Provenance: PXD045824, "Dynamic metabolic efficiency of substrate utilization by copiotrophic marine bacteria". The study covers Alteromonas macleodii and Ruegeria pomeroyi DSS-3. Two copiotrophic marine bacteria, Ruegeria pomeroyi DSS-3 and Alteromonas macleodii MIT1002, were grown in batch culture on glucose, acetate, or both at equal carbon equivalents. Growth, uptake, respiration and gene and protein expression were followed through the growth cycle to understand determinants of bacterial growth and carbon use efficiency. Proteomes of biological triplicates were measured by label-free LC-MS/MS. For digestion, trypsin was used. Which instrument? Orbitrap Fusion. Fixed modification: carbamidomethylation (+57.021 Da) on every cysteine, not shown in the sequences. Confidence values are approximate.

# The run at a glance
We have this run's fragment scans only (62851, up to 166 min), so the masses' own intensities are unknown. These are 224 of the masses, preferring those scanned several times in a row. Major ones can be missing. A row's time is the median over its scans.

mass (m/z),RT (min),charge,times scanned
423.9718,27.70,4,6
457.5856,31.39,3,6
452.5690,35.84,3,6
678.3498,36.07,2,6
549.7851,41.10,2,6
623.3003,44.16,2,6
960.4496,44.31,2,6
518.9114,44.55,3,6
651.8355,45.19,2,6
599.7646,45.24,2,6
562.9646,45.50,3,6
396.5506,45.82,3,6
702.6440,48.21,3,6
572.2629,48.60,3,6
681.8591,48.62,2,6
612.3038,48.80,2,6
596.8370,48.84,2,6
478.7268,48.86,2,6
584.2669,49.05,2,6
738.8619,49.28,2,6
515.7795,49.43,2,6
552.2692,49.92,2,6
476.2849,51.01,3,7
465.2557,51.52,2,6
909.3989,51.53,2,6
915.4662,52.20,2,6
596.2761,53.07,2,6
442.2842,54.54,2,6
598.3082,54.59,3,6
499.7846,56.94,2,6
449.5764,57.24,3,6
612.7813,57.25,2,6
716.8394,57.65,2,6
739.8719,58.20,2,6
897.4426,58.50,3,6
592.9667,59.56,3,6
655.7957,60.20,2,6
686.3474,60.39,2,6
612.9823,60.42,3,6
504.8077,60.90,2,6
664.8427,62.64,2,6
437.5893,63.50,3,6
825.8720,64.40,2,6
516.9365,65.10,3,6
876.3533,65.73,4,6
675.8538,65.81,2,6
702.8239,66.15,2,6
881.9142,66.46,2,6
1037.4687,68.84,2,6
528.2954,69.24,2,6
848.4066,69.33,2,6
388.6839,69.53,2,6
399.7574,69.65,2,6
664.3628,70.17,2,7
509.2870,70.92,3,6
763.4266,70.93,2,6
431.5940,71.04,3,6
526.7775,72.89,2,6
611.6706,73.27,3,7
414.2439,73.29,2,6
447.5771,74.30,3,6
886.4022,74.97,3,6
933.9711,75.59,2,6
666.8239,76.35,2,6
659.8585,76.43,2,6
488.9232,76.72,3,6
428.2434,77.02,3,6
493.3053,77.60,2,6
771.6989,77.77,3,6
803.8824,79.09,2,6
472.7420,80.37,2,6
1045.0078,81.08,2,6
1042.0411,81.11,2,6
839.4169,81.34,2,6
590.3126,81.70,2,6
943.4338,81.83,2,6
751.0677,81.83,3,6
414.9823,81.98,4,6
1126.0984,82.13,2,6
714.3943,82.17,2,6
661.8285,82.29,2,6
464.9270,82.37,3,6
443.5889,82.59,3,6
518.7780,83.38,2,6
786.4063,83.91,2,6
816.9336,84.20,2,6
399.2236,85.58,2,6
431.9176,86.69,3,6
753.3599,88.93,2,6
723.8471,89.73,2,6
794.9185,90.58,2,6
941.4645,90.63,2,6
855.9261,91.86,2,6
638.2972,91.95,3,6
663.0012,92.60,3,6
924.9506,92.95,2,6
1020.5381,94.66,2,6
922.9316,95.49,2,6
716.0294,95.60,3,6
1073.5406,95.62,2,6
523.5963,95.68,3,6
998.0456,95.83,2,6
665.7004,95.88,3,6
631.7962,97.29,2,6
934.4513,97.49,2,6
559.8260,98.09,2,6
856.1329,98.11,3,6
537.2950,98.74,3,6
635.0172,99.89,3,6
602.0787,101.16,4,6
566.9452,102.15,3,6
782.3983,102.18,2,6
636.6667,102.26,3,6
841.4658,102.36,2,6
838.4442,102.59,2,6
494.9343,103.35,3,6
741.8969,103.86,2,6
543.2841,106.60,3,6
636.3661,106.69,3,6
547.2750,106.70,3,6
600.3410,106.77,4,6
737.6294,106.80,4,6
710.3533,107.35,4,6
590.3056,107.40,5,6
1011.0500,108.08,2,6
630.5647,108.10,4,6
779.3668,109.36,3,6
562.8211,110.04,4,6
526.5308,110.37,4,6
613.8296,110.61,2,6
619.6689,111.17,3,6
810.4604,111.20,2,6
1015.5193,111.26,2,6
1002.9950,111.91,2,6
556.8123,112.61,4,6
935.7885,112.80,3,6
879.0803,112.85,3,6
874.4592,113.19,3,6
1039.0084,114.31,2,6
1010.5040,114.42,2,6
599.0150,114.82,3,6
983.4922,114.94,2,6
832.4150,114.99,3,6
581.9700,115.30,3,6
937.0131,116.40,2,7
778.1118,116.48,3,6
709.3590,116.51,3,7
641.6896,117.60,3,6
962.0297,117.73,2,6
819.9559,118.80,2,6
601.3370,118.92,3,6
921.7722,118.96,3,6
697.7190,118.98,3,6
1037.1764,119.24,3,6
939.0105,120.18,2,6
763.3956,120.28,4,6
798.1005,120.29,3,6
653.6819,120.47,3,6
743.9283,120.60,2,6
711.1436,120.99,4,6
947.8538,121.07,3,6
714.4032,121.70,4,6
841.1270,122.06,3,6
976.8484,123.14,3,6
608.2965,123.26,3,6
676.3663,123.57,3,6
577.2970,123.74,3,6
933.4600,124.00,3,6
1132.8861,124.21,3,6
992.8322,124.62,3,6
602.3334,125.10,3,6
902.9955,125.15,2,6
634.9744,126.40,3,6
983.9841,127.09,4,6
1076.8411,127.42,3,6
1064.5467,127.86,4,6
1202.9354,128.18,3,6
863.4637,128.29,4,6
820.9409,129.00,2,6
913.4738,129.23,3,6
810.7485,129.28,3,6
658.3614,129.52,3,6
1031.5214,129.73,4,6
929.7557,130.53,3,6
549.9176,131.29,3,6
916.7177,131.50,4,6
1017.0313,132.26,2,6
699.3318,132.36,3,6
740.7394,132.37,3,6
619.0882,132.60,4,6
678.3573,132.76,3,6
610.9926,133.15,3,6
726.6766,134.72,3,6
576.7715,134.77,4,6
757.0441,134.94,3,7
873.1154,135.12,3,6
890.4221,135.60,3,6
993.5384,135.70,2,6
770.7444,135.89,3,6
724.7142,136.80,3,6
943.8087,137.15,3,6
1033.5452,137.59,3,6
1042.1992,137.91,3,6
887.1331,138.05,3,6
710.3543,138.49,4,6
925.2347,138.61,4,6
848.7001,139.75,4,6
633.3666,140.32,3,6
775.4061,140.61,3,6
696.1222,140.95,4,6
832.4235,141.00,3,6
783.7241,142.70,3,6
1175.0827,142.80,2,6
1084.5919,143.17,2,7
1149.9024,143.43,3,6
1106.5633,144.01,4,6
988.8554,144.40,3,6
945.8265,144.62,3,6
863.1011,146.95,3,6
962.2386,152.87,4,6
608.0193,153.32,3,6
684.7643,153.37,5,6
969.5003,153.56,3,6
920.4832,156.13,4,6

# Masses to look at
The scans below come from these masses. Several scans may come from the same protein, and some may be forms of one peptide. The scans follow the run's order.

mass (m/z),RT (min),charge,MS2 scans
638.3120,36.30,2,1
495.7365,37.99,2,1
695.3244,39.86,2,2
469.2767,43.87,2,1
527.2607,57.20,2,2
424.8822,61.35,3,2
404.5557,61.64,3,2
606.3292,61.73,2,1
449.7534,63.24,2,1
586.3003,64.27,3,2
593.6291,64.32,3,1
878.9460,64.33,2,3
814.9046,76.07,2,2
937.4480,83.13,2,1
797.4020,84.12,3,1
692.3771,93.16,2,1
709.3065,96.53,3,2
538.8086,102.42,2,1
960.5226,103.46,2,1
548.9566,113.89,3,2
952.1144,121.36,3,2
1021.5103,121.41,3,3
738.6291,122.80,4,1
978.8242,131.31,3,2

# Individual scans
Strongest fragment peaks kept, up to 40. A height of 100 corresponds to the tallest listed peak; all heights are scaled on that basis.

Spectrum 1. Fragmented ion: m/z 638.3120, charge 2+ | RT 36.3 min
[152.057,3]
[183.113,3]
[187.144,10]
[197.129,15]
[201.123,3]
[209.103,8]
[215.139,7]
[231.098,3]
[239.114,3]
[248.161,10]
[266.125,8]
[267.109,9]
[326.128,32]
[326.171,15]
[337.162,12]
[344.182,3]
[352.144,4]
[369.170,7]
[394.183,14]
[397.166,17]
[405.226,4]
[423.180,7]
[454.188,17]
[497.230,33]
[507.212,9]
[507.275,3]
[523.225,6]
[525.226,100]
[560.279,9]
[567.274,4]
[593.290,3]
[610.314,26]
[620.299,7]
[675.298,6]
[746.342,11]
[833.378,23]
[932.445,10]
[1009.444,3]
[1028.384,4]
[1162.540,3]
Interpreted peaks: nothing assigned
Likeliest peptide: not identified

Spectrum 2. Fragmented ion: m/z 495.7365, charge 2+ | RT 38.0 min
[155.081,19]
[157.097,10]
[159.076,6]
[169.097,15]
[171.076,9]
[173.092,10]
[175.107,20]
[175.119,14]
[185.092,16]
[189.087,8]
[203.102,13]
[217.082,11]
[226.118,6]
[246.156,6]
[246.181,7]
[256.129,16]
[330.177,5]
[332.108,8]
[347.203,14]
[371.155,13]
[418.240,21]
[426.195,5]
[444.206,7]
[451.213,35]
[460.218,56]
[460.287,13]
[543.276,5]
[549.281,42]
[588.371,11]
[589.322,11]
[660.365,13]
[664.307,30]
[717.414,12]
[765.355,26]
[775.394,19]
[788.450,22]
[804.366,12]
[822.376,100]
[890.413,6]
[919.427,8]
Interpreted peaks:
  175.119 y_1
  246.156 y_2
  347.203 y_3
  418.240 y_4
  549.281 y_5
  664.307 y_6
  765.355 y_7
  822.376 y_8
  919.427 y_9
  460.218 y_9^2
  169.097 b_2
  226.118 b_3
  330.177 y_3-17
  804.366 y_8-18
  451.213 y_9-18^2
  155.081 int(PG)
  159.076 int(GT)
  173.092 int(AT)
  189.087 int(TD-28)
  217.082 int(TD)
  256.129 int(PGT)
  371.155 int(PGTD)
Likeliest peptide: APGTDMATAR (confidence 99%)
From: Luciferase-like monooxygenase (SPO2518, Q5LQH2)

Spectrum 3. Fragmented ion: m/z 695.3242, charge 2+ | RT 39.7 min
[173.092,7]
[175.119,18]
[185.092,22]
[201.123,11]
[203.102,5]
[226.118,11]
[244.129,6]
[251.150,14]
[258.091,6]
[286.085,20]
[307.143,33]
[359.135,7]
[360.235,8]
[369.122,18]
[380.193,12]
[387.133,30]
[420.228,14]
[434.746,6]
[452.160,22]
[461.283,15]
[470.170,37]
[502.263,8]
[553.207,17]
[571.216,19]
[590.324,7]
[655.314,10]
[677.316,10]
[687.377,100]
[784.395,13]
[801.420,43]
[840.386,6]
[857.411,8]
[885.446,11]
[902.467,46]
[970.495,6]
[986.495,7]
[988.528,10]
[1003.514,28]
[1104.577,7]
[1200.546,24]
Interpreted peaks: nothing assigned
Likeliest peptide: no peptide assigned

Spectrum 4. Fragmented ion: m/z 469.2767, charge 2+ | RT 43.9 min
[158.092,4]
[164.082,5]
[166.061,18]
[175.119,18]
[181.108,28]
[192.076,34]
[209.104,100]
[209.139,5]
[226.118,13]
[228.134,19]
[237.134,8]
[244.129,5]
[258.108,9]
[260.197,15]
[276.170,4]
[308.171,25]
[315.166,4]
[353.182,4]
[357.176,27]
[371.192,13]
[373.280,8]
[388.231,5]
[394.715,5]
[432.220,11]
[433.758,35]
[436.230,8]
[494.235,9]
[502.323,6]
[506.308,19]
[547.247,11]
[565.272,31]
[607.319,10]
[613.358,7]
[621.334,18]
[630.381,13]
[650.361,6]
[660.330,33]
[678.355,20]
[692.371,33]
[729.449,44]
Interpreted peaks:
  260.197 y_2
  373.280 y_3
  502.323 y_4
  630.381 y_5
  729.449 y_6
  433.758 y_7^2
  209.104 b_2
  308.171 b_3
  436.230 b_4
  565.272 b_5
  678.355 b_6
  613.358 y_5-17
  181.108 a_2
  650.361 a_6
  209.139 int(HV-28)
  228.134 int(VQ)
  237.134 int(HV)
  258.108 int(QE)
  353.182 int(QEL-18)
  357.176 int(VQE)
  371.192 int(QEL)
  494.235 int(HVQE)
Likeliest peptide: AHVQELIK (confidence 99%)
From: Histone deacetylase family protein (SPO0250, Q5LX39)

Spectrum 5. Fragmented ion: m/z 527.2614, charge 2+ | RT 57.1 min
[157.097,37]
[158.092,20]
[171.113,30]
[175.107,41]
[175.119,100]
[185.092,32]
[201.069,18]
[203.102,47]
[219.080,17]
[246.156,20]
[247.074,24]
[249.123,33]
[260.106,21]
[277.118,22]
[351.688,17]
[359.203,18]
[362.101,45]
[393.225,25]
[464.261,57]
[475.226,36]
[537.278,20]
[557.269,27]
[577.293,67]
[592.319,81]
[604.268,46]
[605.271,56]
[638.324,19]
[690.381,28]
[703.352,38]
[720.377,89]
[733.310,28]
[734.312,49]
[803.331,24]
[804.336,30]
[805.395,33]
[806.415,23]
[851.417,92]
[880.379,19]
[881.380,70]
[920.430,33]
Interpreted peaks:
  175.119 y_1
  246.156 y_2
  393.225 y_3
  464.261 y_4
  592.319 y_5
  720.377 y_6
  851.417 y_7
  203.102 b_2
  158.092 y_1-17
  703.352 y_6-17
  185.092 b_2-18
  175.107 a_2
  260.106 int(MQ)
  475.226 int(QQAF)
Likeliest peptide: TTMQQAFAR (confidence 99%)
From: Luciferase-like monooxygenase (SPO2518, Q5LQH2)
Likely also present: MDDLSVTDR (2+, m/z 526.24): b_2 247.074, b_3 362.101, y_5 577.293, y_6 690.381, y_8 920.430

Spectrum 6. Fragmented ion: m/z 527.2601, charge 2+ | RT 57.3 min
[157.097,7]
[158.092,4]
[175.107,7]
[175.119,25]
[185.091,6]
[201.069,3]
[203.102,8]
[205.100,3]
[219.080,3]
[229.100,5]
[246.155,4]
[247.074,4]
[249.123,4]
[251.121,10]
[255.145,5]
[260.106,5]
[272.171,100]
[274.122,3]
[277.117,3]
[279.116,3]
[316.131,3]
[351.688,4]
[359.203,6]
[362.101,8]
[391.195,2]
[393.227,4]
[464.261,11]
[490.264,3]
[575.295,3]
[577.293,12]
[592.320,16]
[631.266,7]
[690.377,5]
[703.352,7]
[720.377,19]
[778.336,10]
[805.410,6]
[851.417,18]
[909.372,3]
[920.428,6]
Same precursor as scan 5 and at about the same time. Recurring here: that scan's b_2, y_1, y_2, y_3, y_4, y_5, y_6 and y_7.
Interpreted peaks:
  175.119 y_1
  246.155 y_2
  393.227 y_3
  464.261 y_4
  592.320 y_5
  720.377 y_6
  851.417 y_7
  203.102 b_2
  158.092 y_1-17
  575.295 y_5-17
  703.352 y_6-17
  185.091 b_2-18
  316.131 b_3-18
  175.107 a_2
Likeliest peptide: TTMQQAFAR (confidence 99%)
From: Luciferase-like monooxygenase (SPO2518, Q5LQH2)
Likely also present: MDDLSVTDR (2+, m/z 526.24): b_2 247.074, b_3 362.101, y_3 391.195, y_4 490.264, y_5 577.293, y_6 690.377, y_7 805.410, y_8 920.428

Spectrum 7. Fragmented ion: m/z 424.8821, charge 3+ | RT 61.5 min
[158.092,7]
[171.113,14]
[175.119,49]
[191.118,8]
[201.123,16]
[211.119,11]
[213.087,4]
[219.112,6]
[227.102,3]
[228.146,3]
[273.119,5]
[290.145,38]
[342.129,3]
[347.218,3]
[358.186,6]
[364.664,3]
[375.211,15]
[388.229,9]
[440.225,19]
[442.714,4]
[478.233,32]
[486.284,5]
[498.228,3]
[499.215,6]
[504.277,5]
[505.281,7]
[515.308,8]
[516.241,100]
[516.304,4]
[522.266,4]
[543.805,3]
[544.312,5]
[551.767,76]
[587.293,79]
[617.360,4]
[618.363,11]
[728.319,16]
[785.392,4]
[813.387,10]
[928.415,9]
Interpreted peaks:
  175.119 y_1
  290.145 y_2
  516.241 y_4
  728.319 y_6
  364.664 y_6^2
  442.714 y_7^2
  478.233 y_8^2
  551.767 y_9^2
  171.113 b_2
  158.092 y_1-17
  273.119 y_2-17
  498.228 y_4-18
  499.215 y_4-17
  191.118 int(FA-28)
  213.087 int(PD)
  219.112 int(FA)
  227.102 int(PE)
  228.146 int(AR)
  342.129 int(DPE)
  375.211 int(FAR)
  440.225 int(ARPD)
Likeliest peptide: GLFARPDPEDR (confidence 99%)
From: Lipoprotein, putative (SPO2166, Q5LRG2)

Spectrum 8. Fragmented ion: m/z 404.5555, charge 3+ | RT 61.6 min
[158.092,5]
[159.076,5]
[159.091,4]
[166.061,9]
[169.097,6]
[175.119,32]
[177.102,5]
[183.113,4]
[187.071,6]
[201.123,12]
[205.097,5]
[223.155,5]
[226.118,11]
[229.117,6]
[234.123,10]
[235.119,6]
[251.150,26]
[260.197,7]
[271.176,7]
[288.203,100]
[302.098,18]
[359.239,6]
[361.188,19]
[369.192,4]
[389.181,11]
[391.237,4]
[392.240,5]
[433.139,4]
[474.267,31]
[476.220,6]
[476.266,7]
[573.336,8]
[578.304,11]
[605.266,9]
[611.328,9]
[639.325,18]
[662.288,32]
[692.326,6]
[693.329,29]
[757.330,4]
Interpreted peaks:
  175.119 y_1
  288.203 y_2
  474.267 y_4
  573.336 y_5
  251.150 b_2
  476.266 b_5
  639.325 b_6
  158.092 y_1-17
  271.176 y_2-17
  223.155 a_2
  611.328 a_6
  159.076 int(AD-28)
  169.097 int(PA)
  187.071 int(AD)
  201.123 int(DI-28)
  226.118 int(PAG)
  229.117 int(DI)
  235.119 int(HP)
  389.181 int(PAGY)
Likeliest peptide: IHPAGYVADIR (confidence 99%)
From: Histone deacetylase family protein (SPO0250, Q5LX39)

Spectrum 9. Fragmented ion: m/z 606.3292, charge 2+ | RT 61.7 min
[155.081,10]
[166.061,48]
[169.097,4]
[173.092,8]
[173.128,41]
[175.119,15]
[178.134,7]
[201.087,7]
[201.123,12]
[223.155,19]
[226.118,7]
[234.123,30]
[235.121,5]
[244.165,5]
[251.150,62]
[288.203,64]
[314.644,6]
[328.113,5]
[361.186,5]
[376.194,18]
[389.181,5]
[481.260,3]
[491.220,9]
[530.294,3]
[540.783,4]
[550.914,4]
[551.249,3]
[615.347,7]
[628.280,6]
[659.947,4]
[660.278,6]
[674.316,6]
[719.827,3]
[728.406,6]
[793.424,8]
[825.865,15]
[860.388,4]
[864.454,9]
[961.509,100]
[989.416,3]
The same neutral mass as scan 8, at another charge and at about the same time. Recurring here: that scan's b_2, y_1 and y_2.
Interpreted peaks:
  175.119 y_1
  288.203 y_2
  793.424 y_7
  864.454 y_8
  961.509 y_9
  481.260 y_9^2
  251.150 b_2
  540.783 y_10-18^2
  223.155 a_2
  169.097 int(PA)
  226.118 int(PAG)
  389.181 int(PAGY)
Likeliest peptide: IHPAGYVADIR (confidence 99%)
From: Histone deacetylase family protein (SPO0250, Q5LX39)

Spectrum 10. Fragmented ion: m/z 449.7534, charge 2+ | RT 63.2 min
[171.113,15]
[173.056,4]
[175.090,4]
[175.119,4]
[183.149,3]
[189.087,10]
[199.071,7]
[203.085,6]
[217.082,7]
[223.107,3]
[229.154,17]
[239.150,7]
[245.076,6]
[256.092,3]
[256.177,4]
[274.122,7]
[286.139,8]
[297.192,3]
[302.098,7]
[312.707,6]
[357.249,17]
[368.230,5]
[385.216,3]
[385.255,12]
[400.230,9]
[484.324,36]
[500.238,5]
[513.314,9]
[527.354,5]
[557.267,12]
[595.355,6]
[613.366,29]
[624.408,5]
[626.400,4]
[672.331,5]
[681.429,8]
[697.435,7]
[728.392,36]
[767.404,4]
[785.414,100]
Interpreted peaks:
  229.154 y_2
  385.255 y_3
  484.324 y_4
  613.366 y_5
  728.392 y_6
  785.414 y_7
  171.113 b_2
  286.139 b_3
  767.404 b_7
  368.230 y_3-17
  595.355 y_5-18
  173.056 int(GD)
  217.082 int(DE-28)
  245.076 int(DE)
  256.177 int(VR)
  302.098 int(GDE)
  385.216 int(EVR)
Likeliest peptide: LGDEVRPL (confidence 99%)
From: MOSC domain protein (SPO0531, Q5LW12)

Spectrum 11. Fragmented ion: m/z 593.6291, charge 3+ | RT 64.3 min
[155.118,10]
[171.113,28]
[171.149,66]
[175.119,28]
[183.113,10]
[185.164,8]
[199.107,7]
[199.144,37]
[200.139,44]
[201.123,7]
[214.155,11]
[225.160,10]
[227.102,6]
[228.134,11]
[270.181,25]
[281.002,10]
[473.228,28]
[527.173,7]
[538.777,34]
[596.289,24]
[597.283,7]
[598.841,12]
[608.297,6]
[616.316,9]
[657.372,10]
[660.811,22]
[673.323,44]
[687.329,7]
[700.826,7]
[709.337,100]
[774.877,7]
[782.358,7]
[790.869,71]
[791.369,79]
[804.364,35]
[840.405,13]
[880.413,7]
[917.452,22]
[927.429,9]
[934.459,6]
Interpreted peaks:
  175.119 y_1
  657.372 y_6
  596.289 y_11^2
  660.811 y_12^2
  709.337 y_13^2
  473.228 y_13^3
  790.869 y_14^2
  840.405 y_15^2
  199.144 b_2
  700.826 y_13-17^2
  782.358 y_14-17^2
  171.149 a_2
  171.113 int(TP-28)
  199.107 int(TP)
  200.139 int(VQ-28)
  227.102 int(PE)
  228.134 int(VQ)
  527.173 int(YPED(na))
  791.369 y_14^2 iso1
Likeliest peptide: VVYPEDATPQGPVQTR with a sodium ion in place of a proton (+21.982 Da) (unlocalised) (confidence 40%)
From: Lipoprotein, putative (SPO2166, Q5LRG2), if the peptide is right

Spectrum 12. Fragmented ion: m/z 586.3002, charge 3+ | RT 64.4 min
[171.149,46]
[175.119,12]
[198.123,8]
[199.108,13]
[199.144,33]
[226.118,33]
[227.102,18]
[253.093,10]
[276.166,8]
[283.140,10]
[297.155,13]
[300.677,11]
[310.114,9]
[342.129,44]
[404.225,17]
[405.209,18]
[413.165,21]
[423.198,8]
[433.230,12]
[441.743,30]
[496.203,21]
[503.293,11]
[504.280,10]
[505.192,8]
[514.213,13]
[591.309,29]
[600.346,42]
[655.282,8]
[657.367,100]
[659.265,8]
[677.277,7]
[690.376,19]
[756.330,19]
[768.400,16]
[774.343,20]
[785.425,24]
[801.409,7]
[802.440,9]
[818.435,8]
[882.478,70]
Interpreted peaks:
  175.119 y_1
  276.166 y_2
  404.225 y_3
  503.293 y_4
  600.346 y_5
  300.677 y_5^2
  657.367 y_6
  785.425 y_7
  882.478 y_8
  441.743 y_8^2
  199.144 b_2
  768.400 y_7-17
  433.230 y_8-17^2
  171.149 a_2
  198.123 int(PQ-28)
  199.108 int(TP)
  226.118 int(PQ)
  227.102 int(PE)
  283.140 int(PQG)
  342.129 int(PED)
  413.165 int(PEDA)
  505.192 int(YPED)
  514.213 int(PEDAT)
Likeliest peptide: VVYPEDATPQGPVQTR (confidence 99%)
From: Lipoprotein, putative (SPO2166, Q5LRG2)
Likely also present: DHGLSYTPAQVSVGSGGK (3+, m/z 587.29): b_2 253.093, b_3 310.114, y_5 405.209, b_4 423.198, y_6 504.280, y_7 591.309, y_8 690.376, b_7 774.343, y_9 818.435

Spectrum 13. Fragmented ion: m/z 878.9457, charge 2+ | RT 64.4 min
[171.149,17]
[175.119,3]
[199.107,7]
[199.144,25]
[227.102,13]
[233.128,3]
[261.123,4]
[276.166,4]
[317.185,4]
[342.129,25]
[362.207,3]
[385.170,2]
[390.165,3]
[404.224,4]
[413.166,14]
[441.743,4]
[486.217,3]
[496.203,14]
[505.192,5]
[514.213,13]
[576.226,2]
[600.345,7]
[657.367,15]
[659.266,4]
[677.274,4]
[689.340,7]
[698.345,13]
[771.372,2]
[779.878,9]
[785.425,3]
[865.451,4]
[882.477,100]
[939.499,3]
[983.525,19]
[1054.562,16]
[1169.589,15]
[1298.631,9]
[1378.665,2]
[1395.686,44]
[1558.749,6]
Same neutral mass as scan 12, at another charge and at about the same time. The peaks in common include that scan's y_1, y_2, y_3, y_5, y_6, y_7, y_8 and y_8^2.
Interpreted peaks:
  175.119 y_1
  276.166 y_2
  404.224 y_3
  600.345 y_5
  657.367 y_6
  785.425 y_7
  882.477 y_8
  441.743 y_8^2
  983.525 y_9
  1054.562 y_10
  1169.589 y_11
  1298.631 y_12
  1395.686 y_13
  698.345 y_13^2
  1558.749 y_14
  779.878 y_14^2
  199.144 b_2
  362.207 b_3
  865.451 y_8-17
  1378.665 y_13-17
  689.340 y_13-18^2
  171.149 a_2
  199.107 int(TP)
  227.102 int(PE)
  233.128 int(YP-28)
  261.123 int(YP)
  342.129 int(PED)
  385.170 int(DATP)
  390.165 int(YPE)
  413.166 int(PEDA)
  505.192 int(YPED)
  514.213 int(PEDAT)
Likeliest peptide: VVYPEDATPQGPVQTR (confidence 99%)
From: Lipoprotein, putative (SPO2166, Q5LRG2)

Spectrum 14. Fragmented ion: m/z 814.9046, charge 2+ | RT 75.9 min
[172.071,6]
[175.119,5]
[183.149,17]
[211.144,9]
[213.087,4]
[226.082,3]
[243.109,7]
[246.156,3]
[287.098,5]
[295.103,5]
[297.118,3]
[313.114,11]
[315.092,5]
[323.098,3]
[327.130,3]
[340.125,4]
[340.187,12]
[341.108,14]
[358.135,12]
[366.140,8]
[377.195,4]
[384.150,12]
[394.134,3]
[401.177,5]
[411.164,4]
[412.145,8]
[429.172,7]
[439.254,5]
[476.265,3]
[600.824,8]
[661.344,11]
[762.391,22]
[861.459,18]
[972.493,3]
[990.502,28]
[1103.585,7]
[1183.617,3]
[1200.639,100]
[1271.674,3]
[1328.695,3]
Interpreted peaks:
  175.119 y_1
  246.156 y_2
  377.195 y_3
  476.265 y_4
  661.344 y_6
  762.391 y_7
  861.459 y_8
  990.502 y_9
  1103.585 y_10
  1200.639 y_11
  600.824 y_11^2
  1271.674 y_12
  1328.695 y_13
  358.135 b_4
  429.172 b_5
  972.493 y_9-18
  1183.617 y_11-17
  340.125 b_4-18
  341.108 b_4-17
  411.164 b_5-18
  412.145 b_5-17
  401.177 a_5
  172.071 int(NG)
  183.149 int(PI-28)
  211.144 int(PI)
  243.109 int(NGA)
  287.098 int(DNG)
  340.187 int(PIE)
  439.254 int(PIEV)
Likeliest peptide: ADNGAPIEVTGQVMAR (confidence 99%)
From: SnoaL-like domain-containing protein (SPO1909, Q5LS60)

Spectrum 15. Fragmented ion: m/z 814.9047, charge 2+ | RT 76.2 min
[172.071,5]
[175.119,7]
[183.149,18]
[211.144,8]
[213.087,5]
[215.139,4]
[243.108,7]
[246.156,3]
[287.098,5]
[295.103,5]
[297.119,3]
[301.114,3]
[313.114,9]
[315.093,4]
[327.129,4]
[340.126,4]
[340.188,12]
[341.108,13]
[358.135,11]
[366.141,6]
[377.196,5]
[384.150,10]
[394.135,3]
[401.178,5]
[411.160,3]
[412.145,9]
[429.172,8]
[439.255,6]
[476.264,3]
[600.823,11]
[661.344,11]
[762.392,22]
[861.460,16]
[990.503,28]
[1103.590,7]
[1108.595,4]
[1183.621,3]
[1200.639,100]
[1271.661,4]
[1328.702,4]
The same precursor as scan 14 and at about the same time. Shared peaks include that scan's y_6, y_7, y_8, y_9, y_10, y_11, y_11^2 and y_13.
Interpreted peaks:
  175.119 y_1
  246.156 y_2
  377.196 y_3
  476.264 y_4
  661.344 y_6
  762.392 y_7
  861.460 y_8
  990.503 y_9
  1103.590 y_10
  1200.639 y_11
  600.823 y_11^2
  1328.702 y_13
  301.114 b_3
  358.135 b_4
  429.172 b_5
  1183.621 y_11-17
  340.126 b_4-18
  341.108 b_4-17
  411.160 b_5-18
  412.145 b_5-17
  401.178 a_5
  172.071 int(NG)
  183.149 int(PI-28)
  211.144 int(PI)
  243.108 int(NGA)
  287.098 int(DNG)
  340.188 int(PIE)
  439.255 int(PIEV)
Likeliest peptide: ADNGAPIEVTGQVMAR (confidence 99%)
From: SnoaL-like domain-containing protein (SPO1909, Q5LS60)

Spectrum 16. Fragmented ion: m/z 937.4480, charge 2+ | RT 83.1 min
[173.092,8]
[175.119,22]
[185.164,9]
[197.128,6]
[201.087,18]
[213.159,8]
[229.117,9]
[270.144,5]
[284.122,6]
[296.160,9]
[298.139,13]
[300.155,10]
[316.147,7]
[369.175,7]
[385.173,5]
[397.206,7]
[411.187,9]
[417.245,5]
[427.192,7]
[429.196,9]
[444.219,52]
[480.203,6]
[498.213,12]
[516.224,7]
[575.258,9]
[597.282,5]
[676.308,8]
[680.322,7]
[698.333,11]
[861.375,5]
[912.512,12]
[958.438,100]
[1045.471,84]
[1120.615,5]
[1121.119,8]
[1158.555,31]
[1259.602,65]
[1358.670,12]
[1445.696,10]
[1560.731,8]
Interpreted peaks:
  175.119 y_1
  444.219 y_4
  575.258 y_5
  676.308 y_6
  958.438 y_9
  1045.471 y_10
  1158.555 y_11
  1259.602 y_12
  1358.670 y_13
  1445.696 y_14
  1560.731 y_15
  201.087 b_2
  429.196 b_4
  516.224 b_5
  427.192 y_4-17
  296.160 b_3-18
  411.187 b_4-18
  498.213 b_5-18
  597.282 b_6-18
  698.333 b_7-18
  173.092 a_2
  229.117 int(LD)
  298.139 int(LDS-18)
  300.155 int(ALD)
  316.147 int(LDS)
Likeliest peptide: EALDSVTLSPGQTMPGDR (confidence 99%)
From: MOSC domain protein (SPO0531, Q5LW12)

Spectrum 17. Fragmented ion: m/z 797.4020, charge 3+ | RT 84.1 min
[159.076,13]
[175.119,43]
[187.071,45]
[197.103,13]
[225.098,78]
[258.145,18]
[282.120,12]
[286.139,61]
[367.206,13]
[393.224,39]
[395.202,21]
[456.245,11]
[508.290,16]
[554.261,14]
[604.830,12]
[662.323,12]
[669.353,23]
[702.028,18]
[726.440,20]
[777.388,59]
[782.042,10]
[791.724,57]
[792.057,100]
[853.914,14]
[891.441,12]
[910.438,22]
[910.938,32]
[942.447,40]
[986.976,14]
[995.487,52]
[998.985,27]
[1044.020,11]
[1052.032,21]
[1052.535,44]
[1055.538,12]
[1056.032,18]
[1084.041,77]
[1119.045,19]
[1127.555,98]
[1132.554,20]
Interpreted peaks: nothing assigned
Likeliest peptide: none found

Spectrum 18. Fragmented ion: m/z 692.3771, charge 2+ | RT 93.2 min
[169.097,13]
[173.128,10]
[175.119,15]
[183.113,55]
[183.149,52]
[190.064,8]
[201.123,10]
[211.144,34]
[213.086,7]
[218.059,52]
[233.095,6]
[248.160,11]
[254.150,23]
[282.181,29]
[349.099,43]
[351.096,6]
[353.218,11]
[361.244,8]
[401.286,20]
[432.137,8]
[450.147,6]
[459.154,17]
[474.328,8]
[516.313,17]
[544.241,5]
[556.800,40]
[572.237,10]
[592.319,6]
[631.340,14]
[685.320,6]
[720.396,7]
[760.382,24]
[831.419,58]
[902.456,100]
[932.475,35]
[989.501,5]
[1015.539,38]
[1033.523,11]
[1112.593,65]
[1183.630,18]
Interpreted peaks:
  175.119 y_1
  401.286 y_3
  516.313 y_4
  631.340 y_5
  760.382 y_6
  831.419 y_7
  902.456 y_8
  1015.539 y_9
  1112.593 y_10
  556.800 y_10^2
  1183.630 y_11
  592.319 y_11^2
  201.123 b_2
  183.113 b_2-18
  254.150 b_3-18
  173.128 a_2
  169.097 int(AP)
  183.149 int(PL-28)
  211.144 int(PL)
  282.181 int(APL)
  353.218 int(APLA)
Likeliest peptide: VTAPLAAEDDLLR (confidence 99%)
From: Histone deacetylase family protein (SPO0250, Q5LX39)
Likely also present: CGMTPDMDLLTK (2+, m/z 691.31): b_2 218.059, y_2 248.160, b_3 349.099, y_3 361.244, b_4 450.147, y_4 474.328, y_6 720.396, y_8 932.475, y_9 1033.523

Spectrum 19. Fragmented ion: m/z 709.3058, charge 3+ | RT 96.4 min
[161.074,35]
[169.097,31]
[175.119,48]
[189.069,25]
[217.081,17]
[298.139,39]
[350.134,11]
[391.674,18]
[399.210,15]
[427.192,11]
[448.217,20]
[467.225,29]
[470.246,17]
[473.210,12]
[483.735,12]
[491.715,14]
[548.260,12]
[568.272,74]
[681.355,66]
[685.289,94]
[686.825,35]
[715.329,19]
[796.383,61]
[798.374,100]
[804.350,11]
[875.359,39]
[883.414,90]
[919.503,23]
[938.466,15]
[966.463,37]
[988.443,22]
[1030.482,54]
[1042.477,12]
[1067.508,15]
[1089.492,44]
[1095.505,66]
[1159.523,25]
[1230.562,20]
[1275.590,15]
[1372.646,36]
Interpreted peaks:
  175.119 y_1
  399.210 y_3
  470.246 y_4
  715.329 y_6
  875.359 y_7
  988.443 y_8
  1089.492 y_9
  1275.590 y_11
  1372.646 y_12
  686.825 y_12^2
  189.069 b_2
  161.074 a_2
  350.134 int(SDF)
Likeliest peptide: GMTDSDFPSVTLCNMASHR (confidence 99%)
From: MOSC domain protein (SPO0531, Q5LW12)
Likely also present: GGSDRPDLPAEFSDITYER (3+, m/z 709.00): y_3 467.225, b_5 473.210, y_4 568.272, y_5 681.355, b_7 685.289, y_6 796.383, b_8 798.374, y_7 883.414, b_10 966.463, y_8 1030.482, b_11 1095.505, y_9 1159.523, y_10 1230.562

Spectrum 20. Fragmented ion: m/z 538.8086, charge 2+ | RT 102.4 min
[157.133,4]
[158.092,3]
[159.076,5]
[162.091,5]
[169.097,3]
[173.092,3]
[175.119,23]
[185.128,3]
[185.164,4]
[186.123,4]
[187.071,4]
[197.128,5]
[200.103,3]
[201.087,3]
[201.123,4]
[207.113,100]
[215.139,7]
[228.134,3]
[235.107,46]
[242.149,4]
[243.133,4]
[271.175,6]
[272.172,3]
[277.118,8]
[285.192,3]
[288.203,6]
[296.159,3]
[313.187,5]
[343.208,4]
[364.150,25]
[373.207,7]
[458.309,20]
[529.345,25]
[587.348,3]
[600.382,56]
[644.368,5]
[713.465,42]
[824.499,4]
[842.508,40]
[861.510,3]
Interpreted peaks:
  175.119 y_1
  288.203 y_2
  458.309 y_4
  529.345 y_5
  600.382 y_6
  713.465 y_7
  842.508 y_8
  235.107 b_2
  364.150 b_3
  158.092 y_1-17
  271.175 y_2-17
  824.499 y_8-18
  207.113 a_2
  157.133 int(IA-28)
  185.128 int(IA)
  200.103 int(AAG)
  215.139 int(EI-28)
  242.149 int(AGI)
  243.133 int(EI)
  277.118 int(FE)
  313.187 int(IAAG)
Likeliest peptide: SFEIAAGILR (confidence 99%)
From: Luciferase-like monooxygenase (SPO2518, Q5LQH2)

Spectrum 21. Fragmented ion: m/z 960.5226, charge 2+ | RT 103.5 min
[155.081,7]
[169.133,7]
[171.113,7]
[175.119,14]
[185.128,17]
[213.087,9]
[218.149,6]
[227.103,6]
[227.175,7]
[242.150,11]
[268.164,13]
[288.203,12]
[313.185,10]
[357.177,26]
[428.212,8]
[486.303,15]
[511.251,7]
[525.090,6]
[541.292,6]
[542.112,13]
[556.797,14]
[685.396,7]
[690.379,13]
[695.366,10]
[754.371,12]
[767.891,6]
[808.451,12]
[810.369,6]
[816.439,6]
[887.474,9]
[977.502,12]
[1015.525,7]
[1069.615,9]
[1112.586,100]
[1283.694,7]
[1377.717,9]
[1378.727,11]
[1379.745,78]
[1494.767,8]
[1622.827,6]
Interpreted peaks:
  175.119 y_1
  486.303 y_4
  685.396 y_6
  816.439 y_7
  887.474 y_8
  1015.525 y_9
  1112.586 y_10
  556.797 y_10^2
  1379.745 y_13
  690.379 y_13^2
  1494.767 y_14
  1622.827 y_16
  185.128 b_2
  541.292 b_6
  695.366 b_8
  808.451 b_9
  155.081 int(PG)
  171.113 int(LG)
  213.087 int(DP)
  242.150 int(ALG)
  268.164 int(PGL)
  313.185 int(ALGA)
  357.177 int(LGAD)
Likeliest peptide: LALGADPGLPQAMQAPLTR (confidence 99%)
From: FAD dependent oxidoreductase domain-containing protein (SPO3465, Q5LMU7)

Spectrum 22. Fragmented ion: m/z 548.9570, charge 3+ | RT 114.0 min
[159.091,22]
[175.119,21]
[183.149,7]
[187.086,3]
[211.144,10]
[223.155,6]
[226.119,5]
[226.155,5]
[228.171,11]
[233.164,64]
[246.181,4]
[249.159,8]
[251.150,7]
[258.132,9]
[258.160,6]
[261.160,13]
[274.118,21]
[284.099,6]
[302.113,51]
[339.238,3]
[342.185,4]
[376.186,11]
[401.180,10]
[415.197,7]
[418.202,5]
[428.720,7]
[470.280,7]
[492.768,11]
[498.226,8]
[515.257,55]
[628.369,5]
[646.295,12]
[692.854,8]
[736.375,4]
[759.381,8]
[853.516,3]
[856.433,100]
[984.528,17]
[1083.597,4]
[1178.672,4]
Interpreted peaks:
  175.119 y_1
  418.202 y_3
  515.257 y_4
  258.132 y_4^2
  646.295 y_5
  759.381 y_6
  856.433 y_7
  428.720 y_7^2
  984.528 y_8
  492.768 y_8^2
  1083.597 y_9
  692.854 y_11^2
  261.160 b_2
  376.186 b_3
  401.180 y_3-17
  498.226 y_4-17
  233.164 a_2
  183.149 int(PL-28)
  211.144 int(PL)
  226.119 int(PQ)
  226.155 int(KP)
  228.171 int(VK)
  274.118 int(DW-28)
  302.113 int(DW)
  339.238 int(KPL)
  342.185 int(PLM)
  415.197 int(LDW)
  470.280 int(KPLM)
  159.091 imm W
Likeliest peptide: FLDWVKPLMPQDR (confidence 99%)
From: MOSC domain protein (SPO0531, Q5LW12)

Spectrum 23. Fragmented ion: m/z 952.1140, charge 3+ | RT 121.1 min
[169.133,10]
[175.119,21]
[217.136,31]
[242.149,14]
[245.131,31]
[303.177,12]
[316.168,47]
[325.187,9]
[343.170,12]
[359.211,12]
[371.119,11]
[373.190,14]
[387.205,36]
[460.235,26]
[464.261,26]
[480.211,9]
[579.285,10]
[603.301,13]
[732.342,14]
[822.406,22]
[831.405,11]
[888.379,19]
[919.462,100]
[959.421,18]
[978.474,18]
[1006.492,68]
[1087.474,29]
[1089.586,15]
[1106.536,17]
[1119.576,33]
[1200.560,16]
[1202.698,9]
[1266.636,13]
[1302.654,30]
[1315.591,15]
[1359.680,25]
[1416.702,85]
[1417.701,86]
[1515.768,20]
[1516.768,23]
Interpreted peaks:
  175.119 y_1
  464.261 y_4
  579.285 y_5
  822.406 y_8
  919.462 y_9
  460.235 y_9^2
  1006.492 y_10
  1119.576 y_11
  1266.636 y_12
  343.170 b_3
  888.379 b_8
  959.421 b_9
  480.211 b_9^2
  1087.474 b_10
  1200.560 b_11
  1315.591 b_12
  242.149 int(QI)
Likeliest peptide: DARPDEGFAQIDGDTFLSPGSVDAAFR (confidence 99%)
From: Histone deacetylase family protein (SPO0250, Q5LX39)
Likely also present: MIAAVGGPVQFVENWQR (2+, m/z 951.49): b_2 245.131, y_2 303.177, b_3 316.168, b_4 387.205, y_4 603.301, y_5 732.342, y_6 831.405, y_7 978.474, y_8 1106.536, y_10 1302.654, y_11 1359.680, y_12 1416.702, y_13 1515.768

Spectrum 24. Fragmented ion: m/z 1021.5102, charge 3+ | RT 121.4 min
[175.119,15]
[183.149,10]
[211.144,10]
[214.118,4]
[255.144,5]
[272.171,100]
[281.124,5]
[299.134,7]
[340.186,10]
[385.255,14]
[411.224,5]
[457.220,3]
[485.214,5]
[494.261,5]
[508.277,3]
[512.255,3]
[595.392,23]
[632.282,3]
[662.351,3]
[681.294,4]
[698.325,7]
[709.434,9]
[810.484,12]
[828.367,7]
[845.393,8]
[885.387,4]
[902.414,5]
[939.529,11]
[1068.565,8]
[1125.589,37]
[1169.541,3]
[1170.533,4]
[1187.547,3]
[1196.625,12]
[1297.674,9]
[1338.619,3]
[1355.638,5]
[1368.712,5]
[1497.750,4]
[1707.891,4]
Interpreted peaks:
  175.119 y_1
  272.171 y_2
  385.255 y_3
  595.392 y_5
  709.434 y_6
  810.484 y_7
  939.529 y_8
  1068.565 y_9
  1125.589 y_10
  1196.625 y_11
  1297.674 y_12
  1368.712 y_13
  1497.750 y_14
  1707.891 y_16
  214.118 b_2
  698.325 b_6
  845.393 b_7
  902.414 b_8
  1187.547 b_11
  1355.638 b_13
  255.144 y_2-17
  681.294 b_6-17
  828.367 b_7-17
  885.387 b_8-17
  1169.541 b_11-18
  1338.619 b_13-17
  183.149 int(PI-28)
  211.144 int(PI)
  281.124 int(NPS-18)
  299.134 int(NPS)
  340.186 int(PIE)
  411.224 int(APIE)
  485.214 int(PSNW)
  508.277 int(PAPIE)
  632.282 int(PSNWF)
Likeliest peptide: VNPSNWFGPSTPAPIEATAGEETNPLIPR (confidence 99%)
From: Lipoprotein, putative (SPO2166, Q5LRG2)

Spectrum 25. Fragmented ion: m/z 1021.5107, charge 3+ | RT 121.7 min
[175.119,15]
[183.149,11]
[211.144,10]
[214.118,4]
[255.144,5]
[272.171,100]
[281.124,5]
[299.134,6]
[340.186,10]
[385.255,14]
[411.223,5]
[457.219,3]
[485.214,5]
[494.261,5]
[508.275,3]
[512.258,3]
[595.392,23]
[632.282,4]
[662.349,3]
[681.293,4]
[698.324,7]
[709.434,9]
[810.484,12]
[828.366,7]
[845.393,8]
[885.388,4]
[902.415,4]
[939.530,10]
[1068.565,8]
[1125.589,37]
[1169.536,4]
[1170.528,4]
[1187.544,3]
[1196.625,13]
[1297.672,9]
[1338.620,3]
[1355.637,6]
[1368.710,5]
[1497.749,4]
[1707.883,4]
The same precursor as scan 24 and at about the same time. Shared peaks include that scan's y_8, y_9, y_10, y_11, y_12, y_13, y_14 and y_16.
Interpreted peaks:
  175.119 y_1
  272.171 y_2
  385.255 y_3
  595.392 y_5
  709.434 y_6
  810.484 y_7
  939.530 y_8
  1068.565 y_9
  1125.589 y_10
  1196.625 y_11
  1297.672 y_12
  1368.710 y_13
  1497.749 y_14
  1707.883 y_16
  214.118 b_2
  698.324 b_6
  845.393 b_7
  902.415 b_8
  1187.544 b_11
  1355.637 b_13
  255.144 y_2-17
  681.293 b_6-17
  828.366 b_7-17
  885.388 b_8-17
  1169.536 b_11-18
  1170.528 b_11-17
  1338.620 b_13-17
  183.149 int(PI-28)
  211.144 int(PI)
  281.124 int(NPS-18)
  299.134 int(NPS)
  340.186 int(PIE)
  411.223 int(APIE)
  485.214 int(PSNW)
  508.275 int(PAPIE)
  632.282 int(PSNWF)
Likeliest peptide: VNPSNWFGPSTPAPIEATAGEETNPLIPR (confidence 99%)
From: Lipoprotein, putative (SPO2166, Q5LRG2)

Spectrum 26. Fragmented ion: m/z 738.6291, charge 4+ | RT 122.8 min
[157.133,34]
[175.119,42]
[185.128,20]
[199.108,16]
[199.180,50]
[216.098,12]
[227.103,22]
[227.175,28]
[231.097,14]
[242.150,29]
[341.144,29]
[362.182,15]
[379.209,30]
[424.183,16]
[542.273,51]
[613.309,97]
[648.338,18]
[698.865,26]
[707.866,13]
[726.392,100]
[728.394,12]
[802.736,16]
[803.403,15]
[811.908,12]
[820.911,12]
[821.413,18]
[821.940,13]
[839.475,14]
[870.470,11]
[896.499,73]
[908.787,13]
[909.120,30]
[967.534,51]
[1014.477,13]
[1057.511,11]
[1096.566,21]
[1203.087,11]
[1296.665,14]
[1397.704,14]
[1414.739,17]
Interpreted peaks:
  175.119 y_1
  379.209 y_3
  542.273 y_4
  613.309 y_5
  726.392 y_6
  839.475 y_7
  896.499 y_8
  967.534 y_9
  1096.566 y_10
  1414.739 b_13
  707.866 b_13^2
  820.911 b_15^2
  362.182 y_3-17
  1296.665 b_12-17
  648.338 b_12-18^2
  1397.704 b_13-17
  698.865 b_13-18^2
  811.908 b_15-18^2
  157.133 int(LA-28)
  185.128 int(LA)
  199.108 int(TP)
  199.180 int(IL-28)
  216.098 int(NT)
  227.103 int(PE)
  227.175 int(IL)
  231.097 int(TE)
  242.150 int(AGI)
  341.144 int(PEN)
  821.413 b_15^2 iso1
Likeliest peptide: QGGFDTELRPIVTPENTEAGILAYGFR (confidence 90%)
From: Lipoprotein, putative (SPO2166, Q5LRG2)

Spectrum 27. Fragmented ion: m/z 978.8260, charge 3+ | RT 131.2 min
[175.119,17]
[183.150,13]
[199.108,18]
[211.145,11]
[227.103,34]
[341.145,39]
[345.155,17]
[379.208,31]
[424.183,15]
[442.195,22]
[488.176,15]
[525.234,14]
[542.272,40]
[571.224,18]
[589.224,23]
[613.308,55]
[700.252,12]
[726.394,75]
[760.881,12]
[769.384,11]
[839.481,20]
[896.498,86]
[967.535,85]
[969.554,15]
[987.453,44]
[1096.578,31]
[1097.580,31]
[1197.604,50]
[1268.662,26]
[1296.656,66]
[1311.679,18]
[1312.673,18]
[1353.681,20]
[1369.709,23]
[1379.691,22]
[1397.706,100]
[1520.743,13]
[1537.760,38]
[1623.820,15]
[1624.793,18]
Against scan 26, the neutral mass is about 17.03 Da lighter. The peaks in common include scan 26's y_3, y_4, y_5, y_6, y_7, y_8, y_9 and y_10. Shifted by that mass: that scan's b_13 to 1397.706.
Interpreted peaks:
  175.119 y_1
  379.208 y_3
  542.272 y_4
  613.308 y_5
  726.394 y_6
  839.481 y_7
  896.498 y_8
  967.535 y_9
  1096.578 y_10
  1311.679 y_12
  1537.760 y_14
  769.384 y_14^2
  488.176 b_5
  589.224 b_6
  987.453 b_9
  1296.656 b_12
  1397.706 b_13
  1520.743 y_14-17
  700.252 b_7-18
  1379.691 b_13-18
  1268.662 a_12
  1369.709 a_13
  183.150 int(PI-28)
  199.108 int(TP)
  211.145 int(PI)
  227.103 int(PE)
  341.145 int(PEN)
  442.195 int(TPEN)
  1097.580 y_10 iso1
  1312.673 y_12 iso1
Likeliest peptide: (pyro)-QGGFDTELRPIVTPENTEAGILAYGFR (confidence 99%)
From: Lipoprotein, putative (SPO2166, Q5LRG2)

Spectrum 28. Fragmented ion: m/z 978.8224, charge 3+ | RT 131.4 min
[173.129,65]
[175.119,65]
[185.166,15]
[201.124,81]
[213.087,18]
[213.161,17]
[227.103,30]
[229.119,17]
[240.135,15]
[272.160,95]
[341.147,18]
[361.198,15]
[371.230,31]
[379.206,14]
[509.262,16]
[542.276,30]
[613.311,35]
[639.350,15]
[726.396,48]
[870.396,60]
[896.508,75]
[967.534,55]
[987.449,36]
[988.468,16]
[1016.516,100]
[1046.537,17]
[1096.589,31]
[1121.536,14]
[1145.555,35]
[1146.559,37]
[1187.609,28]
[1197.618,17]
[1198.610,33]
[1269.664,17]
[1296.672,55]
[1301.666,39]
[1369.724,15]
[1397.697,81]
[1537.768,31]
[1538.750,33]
The same precursor as scan 27 and at about the same time. Shared peaks include that scan's y_3, y_4, y_5, y_6, y_8, y_9, y_10 and y_14.
Interpreted peaks:
  175.119 y_1
  379.206 y_3
  542.276 y_4
  613.311 y_5
  726.396 y_6
  896.508 y_8
  967.534 y_9
  1096.589 y_10
  1197.618 y_11
  1537.768 y_14
  987.449 b_9
  1296.672 b_12
  1397.697 b_13
  361.198 y_3-18
  341.147 int(PEN)
Likeliest peptide: (pyro)-QGGFDTELRPIVTPENTEAGILAYGFR (confidence 90%)
From: Lipoprotein, putative (SPO2166, Q5LRG2)

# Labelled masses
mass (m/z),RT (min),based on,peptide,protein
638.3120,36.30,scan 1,unknown,-
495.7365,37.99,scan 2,APGTDMATAR,Luciferase-like monooxygenase (Q5LQH2)
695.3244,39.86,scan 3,unknown,-
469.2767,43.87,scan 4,AHVQELIK,Histone deacetylase family protein (Q5LX39)
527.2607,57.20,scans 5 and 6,TTMQQAFAR,Luciferase-like monooxygenase (Q5LQH2)
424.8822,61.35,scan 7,GLFARPDPEDR,"Lipoprotein, putative (Q5LRG2)"
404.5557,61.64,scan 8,IHPAGYVADIR,Histone deacetylase family protein (Q5LX39)
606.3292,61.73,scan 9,IHPAGYVADIR,Histone deacetylase family protein (Q5LX39)
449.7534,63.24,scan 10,LGDEVRPL,MOSC domain protein (Q5LW12)
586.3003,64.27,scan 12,VVYPEDATPQGPVQTR,"Lipoprotein, putative (Q5LRG2)"
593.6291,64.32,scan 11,"VVYPEDATPQGPVQTR plus a sodium ion in place of a proton (+21.982 Da), site not determined (only a guess)","Lipoprotein, putative (Q5LRG2), if the peptide is right"
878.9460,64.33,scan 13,VVYPEDATPQGPVQTR,"Lipoprotein, putative (Q5LRG2)"
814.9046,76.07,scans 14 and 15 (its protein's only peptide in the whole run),ADNGAPIEVTGQVMAR,SnoaL-like domain-containing protein (Q5LS60) (rests on one peptide)
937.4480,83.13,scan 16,EALDSVTLSPGQTMPGDR,MOSC domain protein (Q5LW12)
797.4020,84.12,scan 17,unknown,-
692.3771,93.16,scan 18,VTAPLAAEDDLLR,Histone deacetylase family protein (Q5LX39)
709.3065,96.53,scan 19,GMTDSDFPSVTLCNMASHR,MOSC domain protein (Q5LW12)
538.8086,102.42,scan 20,SFEIAAGILR,Luciferase-like monooxygenase (Q5LQH2)
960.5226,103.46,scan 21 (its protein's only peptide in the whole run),LALGADPGLPQAMQAPLTR,FAD dependent oxidoreductase domain-containing protein (Q5LMU7) (rests on one peptide)
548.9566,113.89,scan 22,FLDWVKPLMPQDR,MOSC domain protein (Q5LW12)
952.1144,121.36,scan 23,DARPDEGFAQIDGDTFLSPGSVDAAFR,Histone deacetylase family protein (Q5LX39)
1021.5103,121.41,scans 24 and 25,VNPSNWFGPSTPAPIEATAGEETNPLIPR,"Lipoprotein, putative (Q5LRG2)"
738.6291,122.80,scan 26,QGGFDTELRPIVTPENTEAGILAYGFR,"Lipoprotein, putative (Q5LRG2)"
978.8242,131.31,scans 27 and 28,(pyro)-QGGFDTELRPIVTPENTEAGILAYGFR,"Lipoprotein, putative (Q5LRG2)"

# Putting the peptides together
- Scans 2, 5, 6 and 20: 3 peptides of Luciferase-like monooxygenase (SPO2518, Q5LQH2). These scans cover residues 115-124, 241-249 and 323-332 of its 334 residues.
- Scans 4, 8, 9, 18 and 23: 4 peptides of Histone deacetylase family protein (SPO0250, Q5LX39). These scans cover residues 42-92 and 298-305 of its 308 residues.
- Scans 7, 12, 13, 24, 25, 26, 27 and 28: 4 peptides of Lipoprotein, putative (SPO2166, Q5LRG2). These scans cover residues 26-54, 59-69 and 99-141 of its 174 residues. Scan 11 may belong here too.
- Scans 10, 16, 19 and 22: 4 peptides of MOSC domain protein (SPO0531, Q5LW12). These scans cover residues 19-36, 100-112, 125-143 and 238-245 of its 245 residues.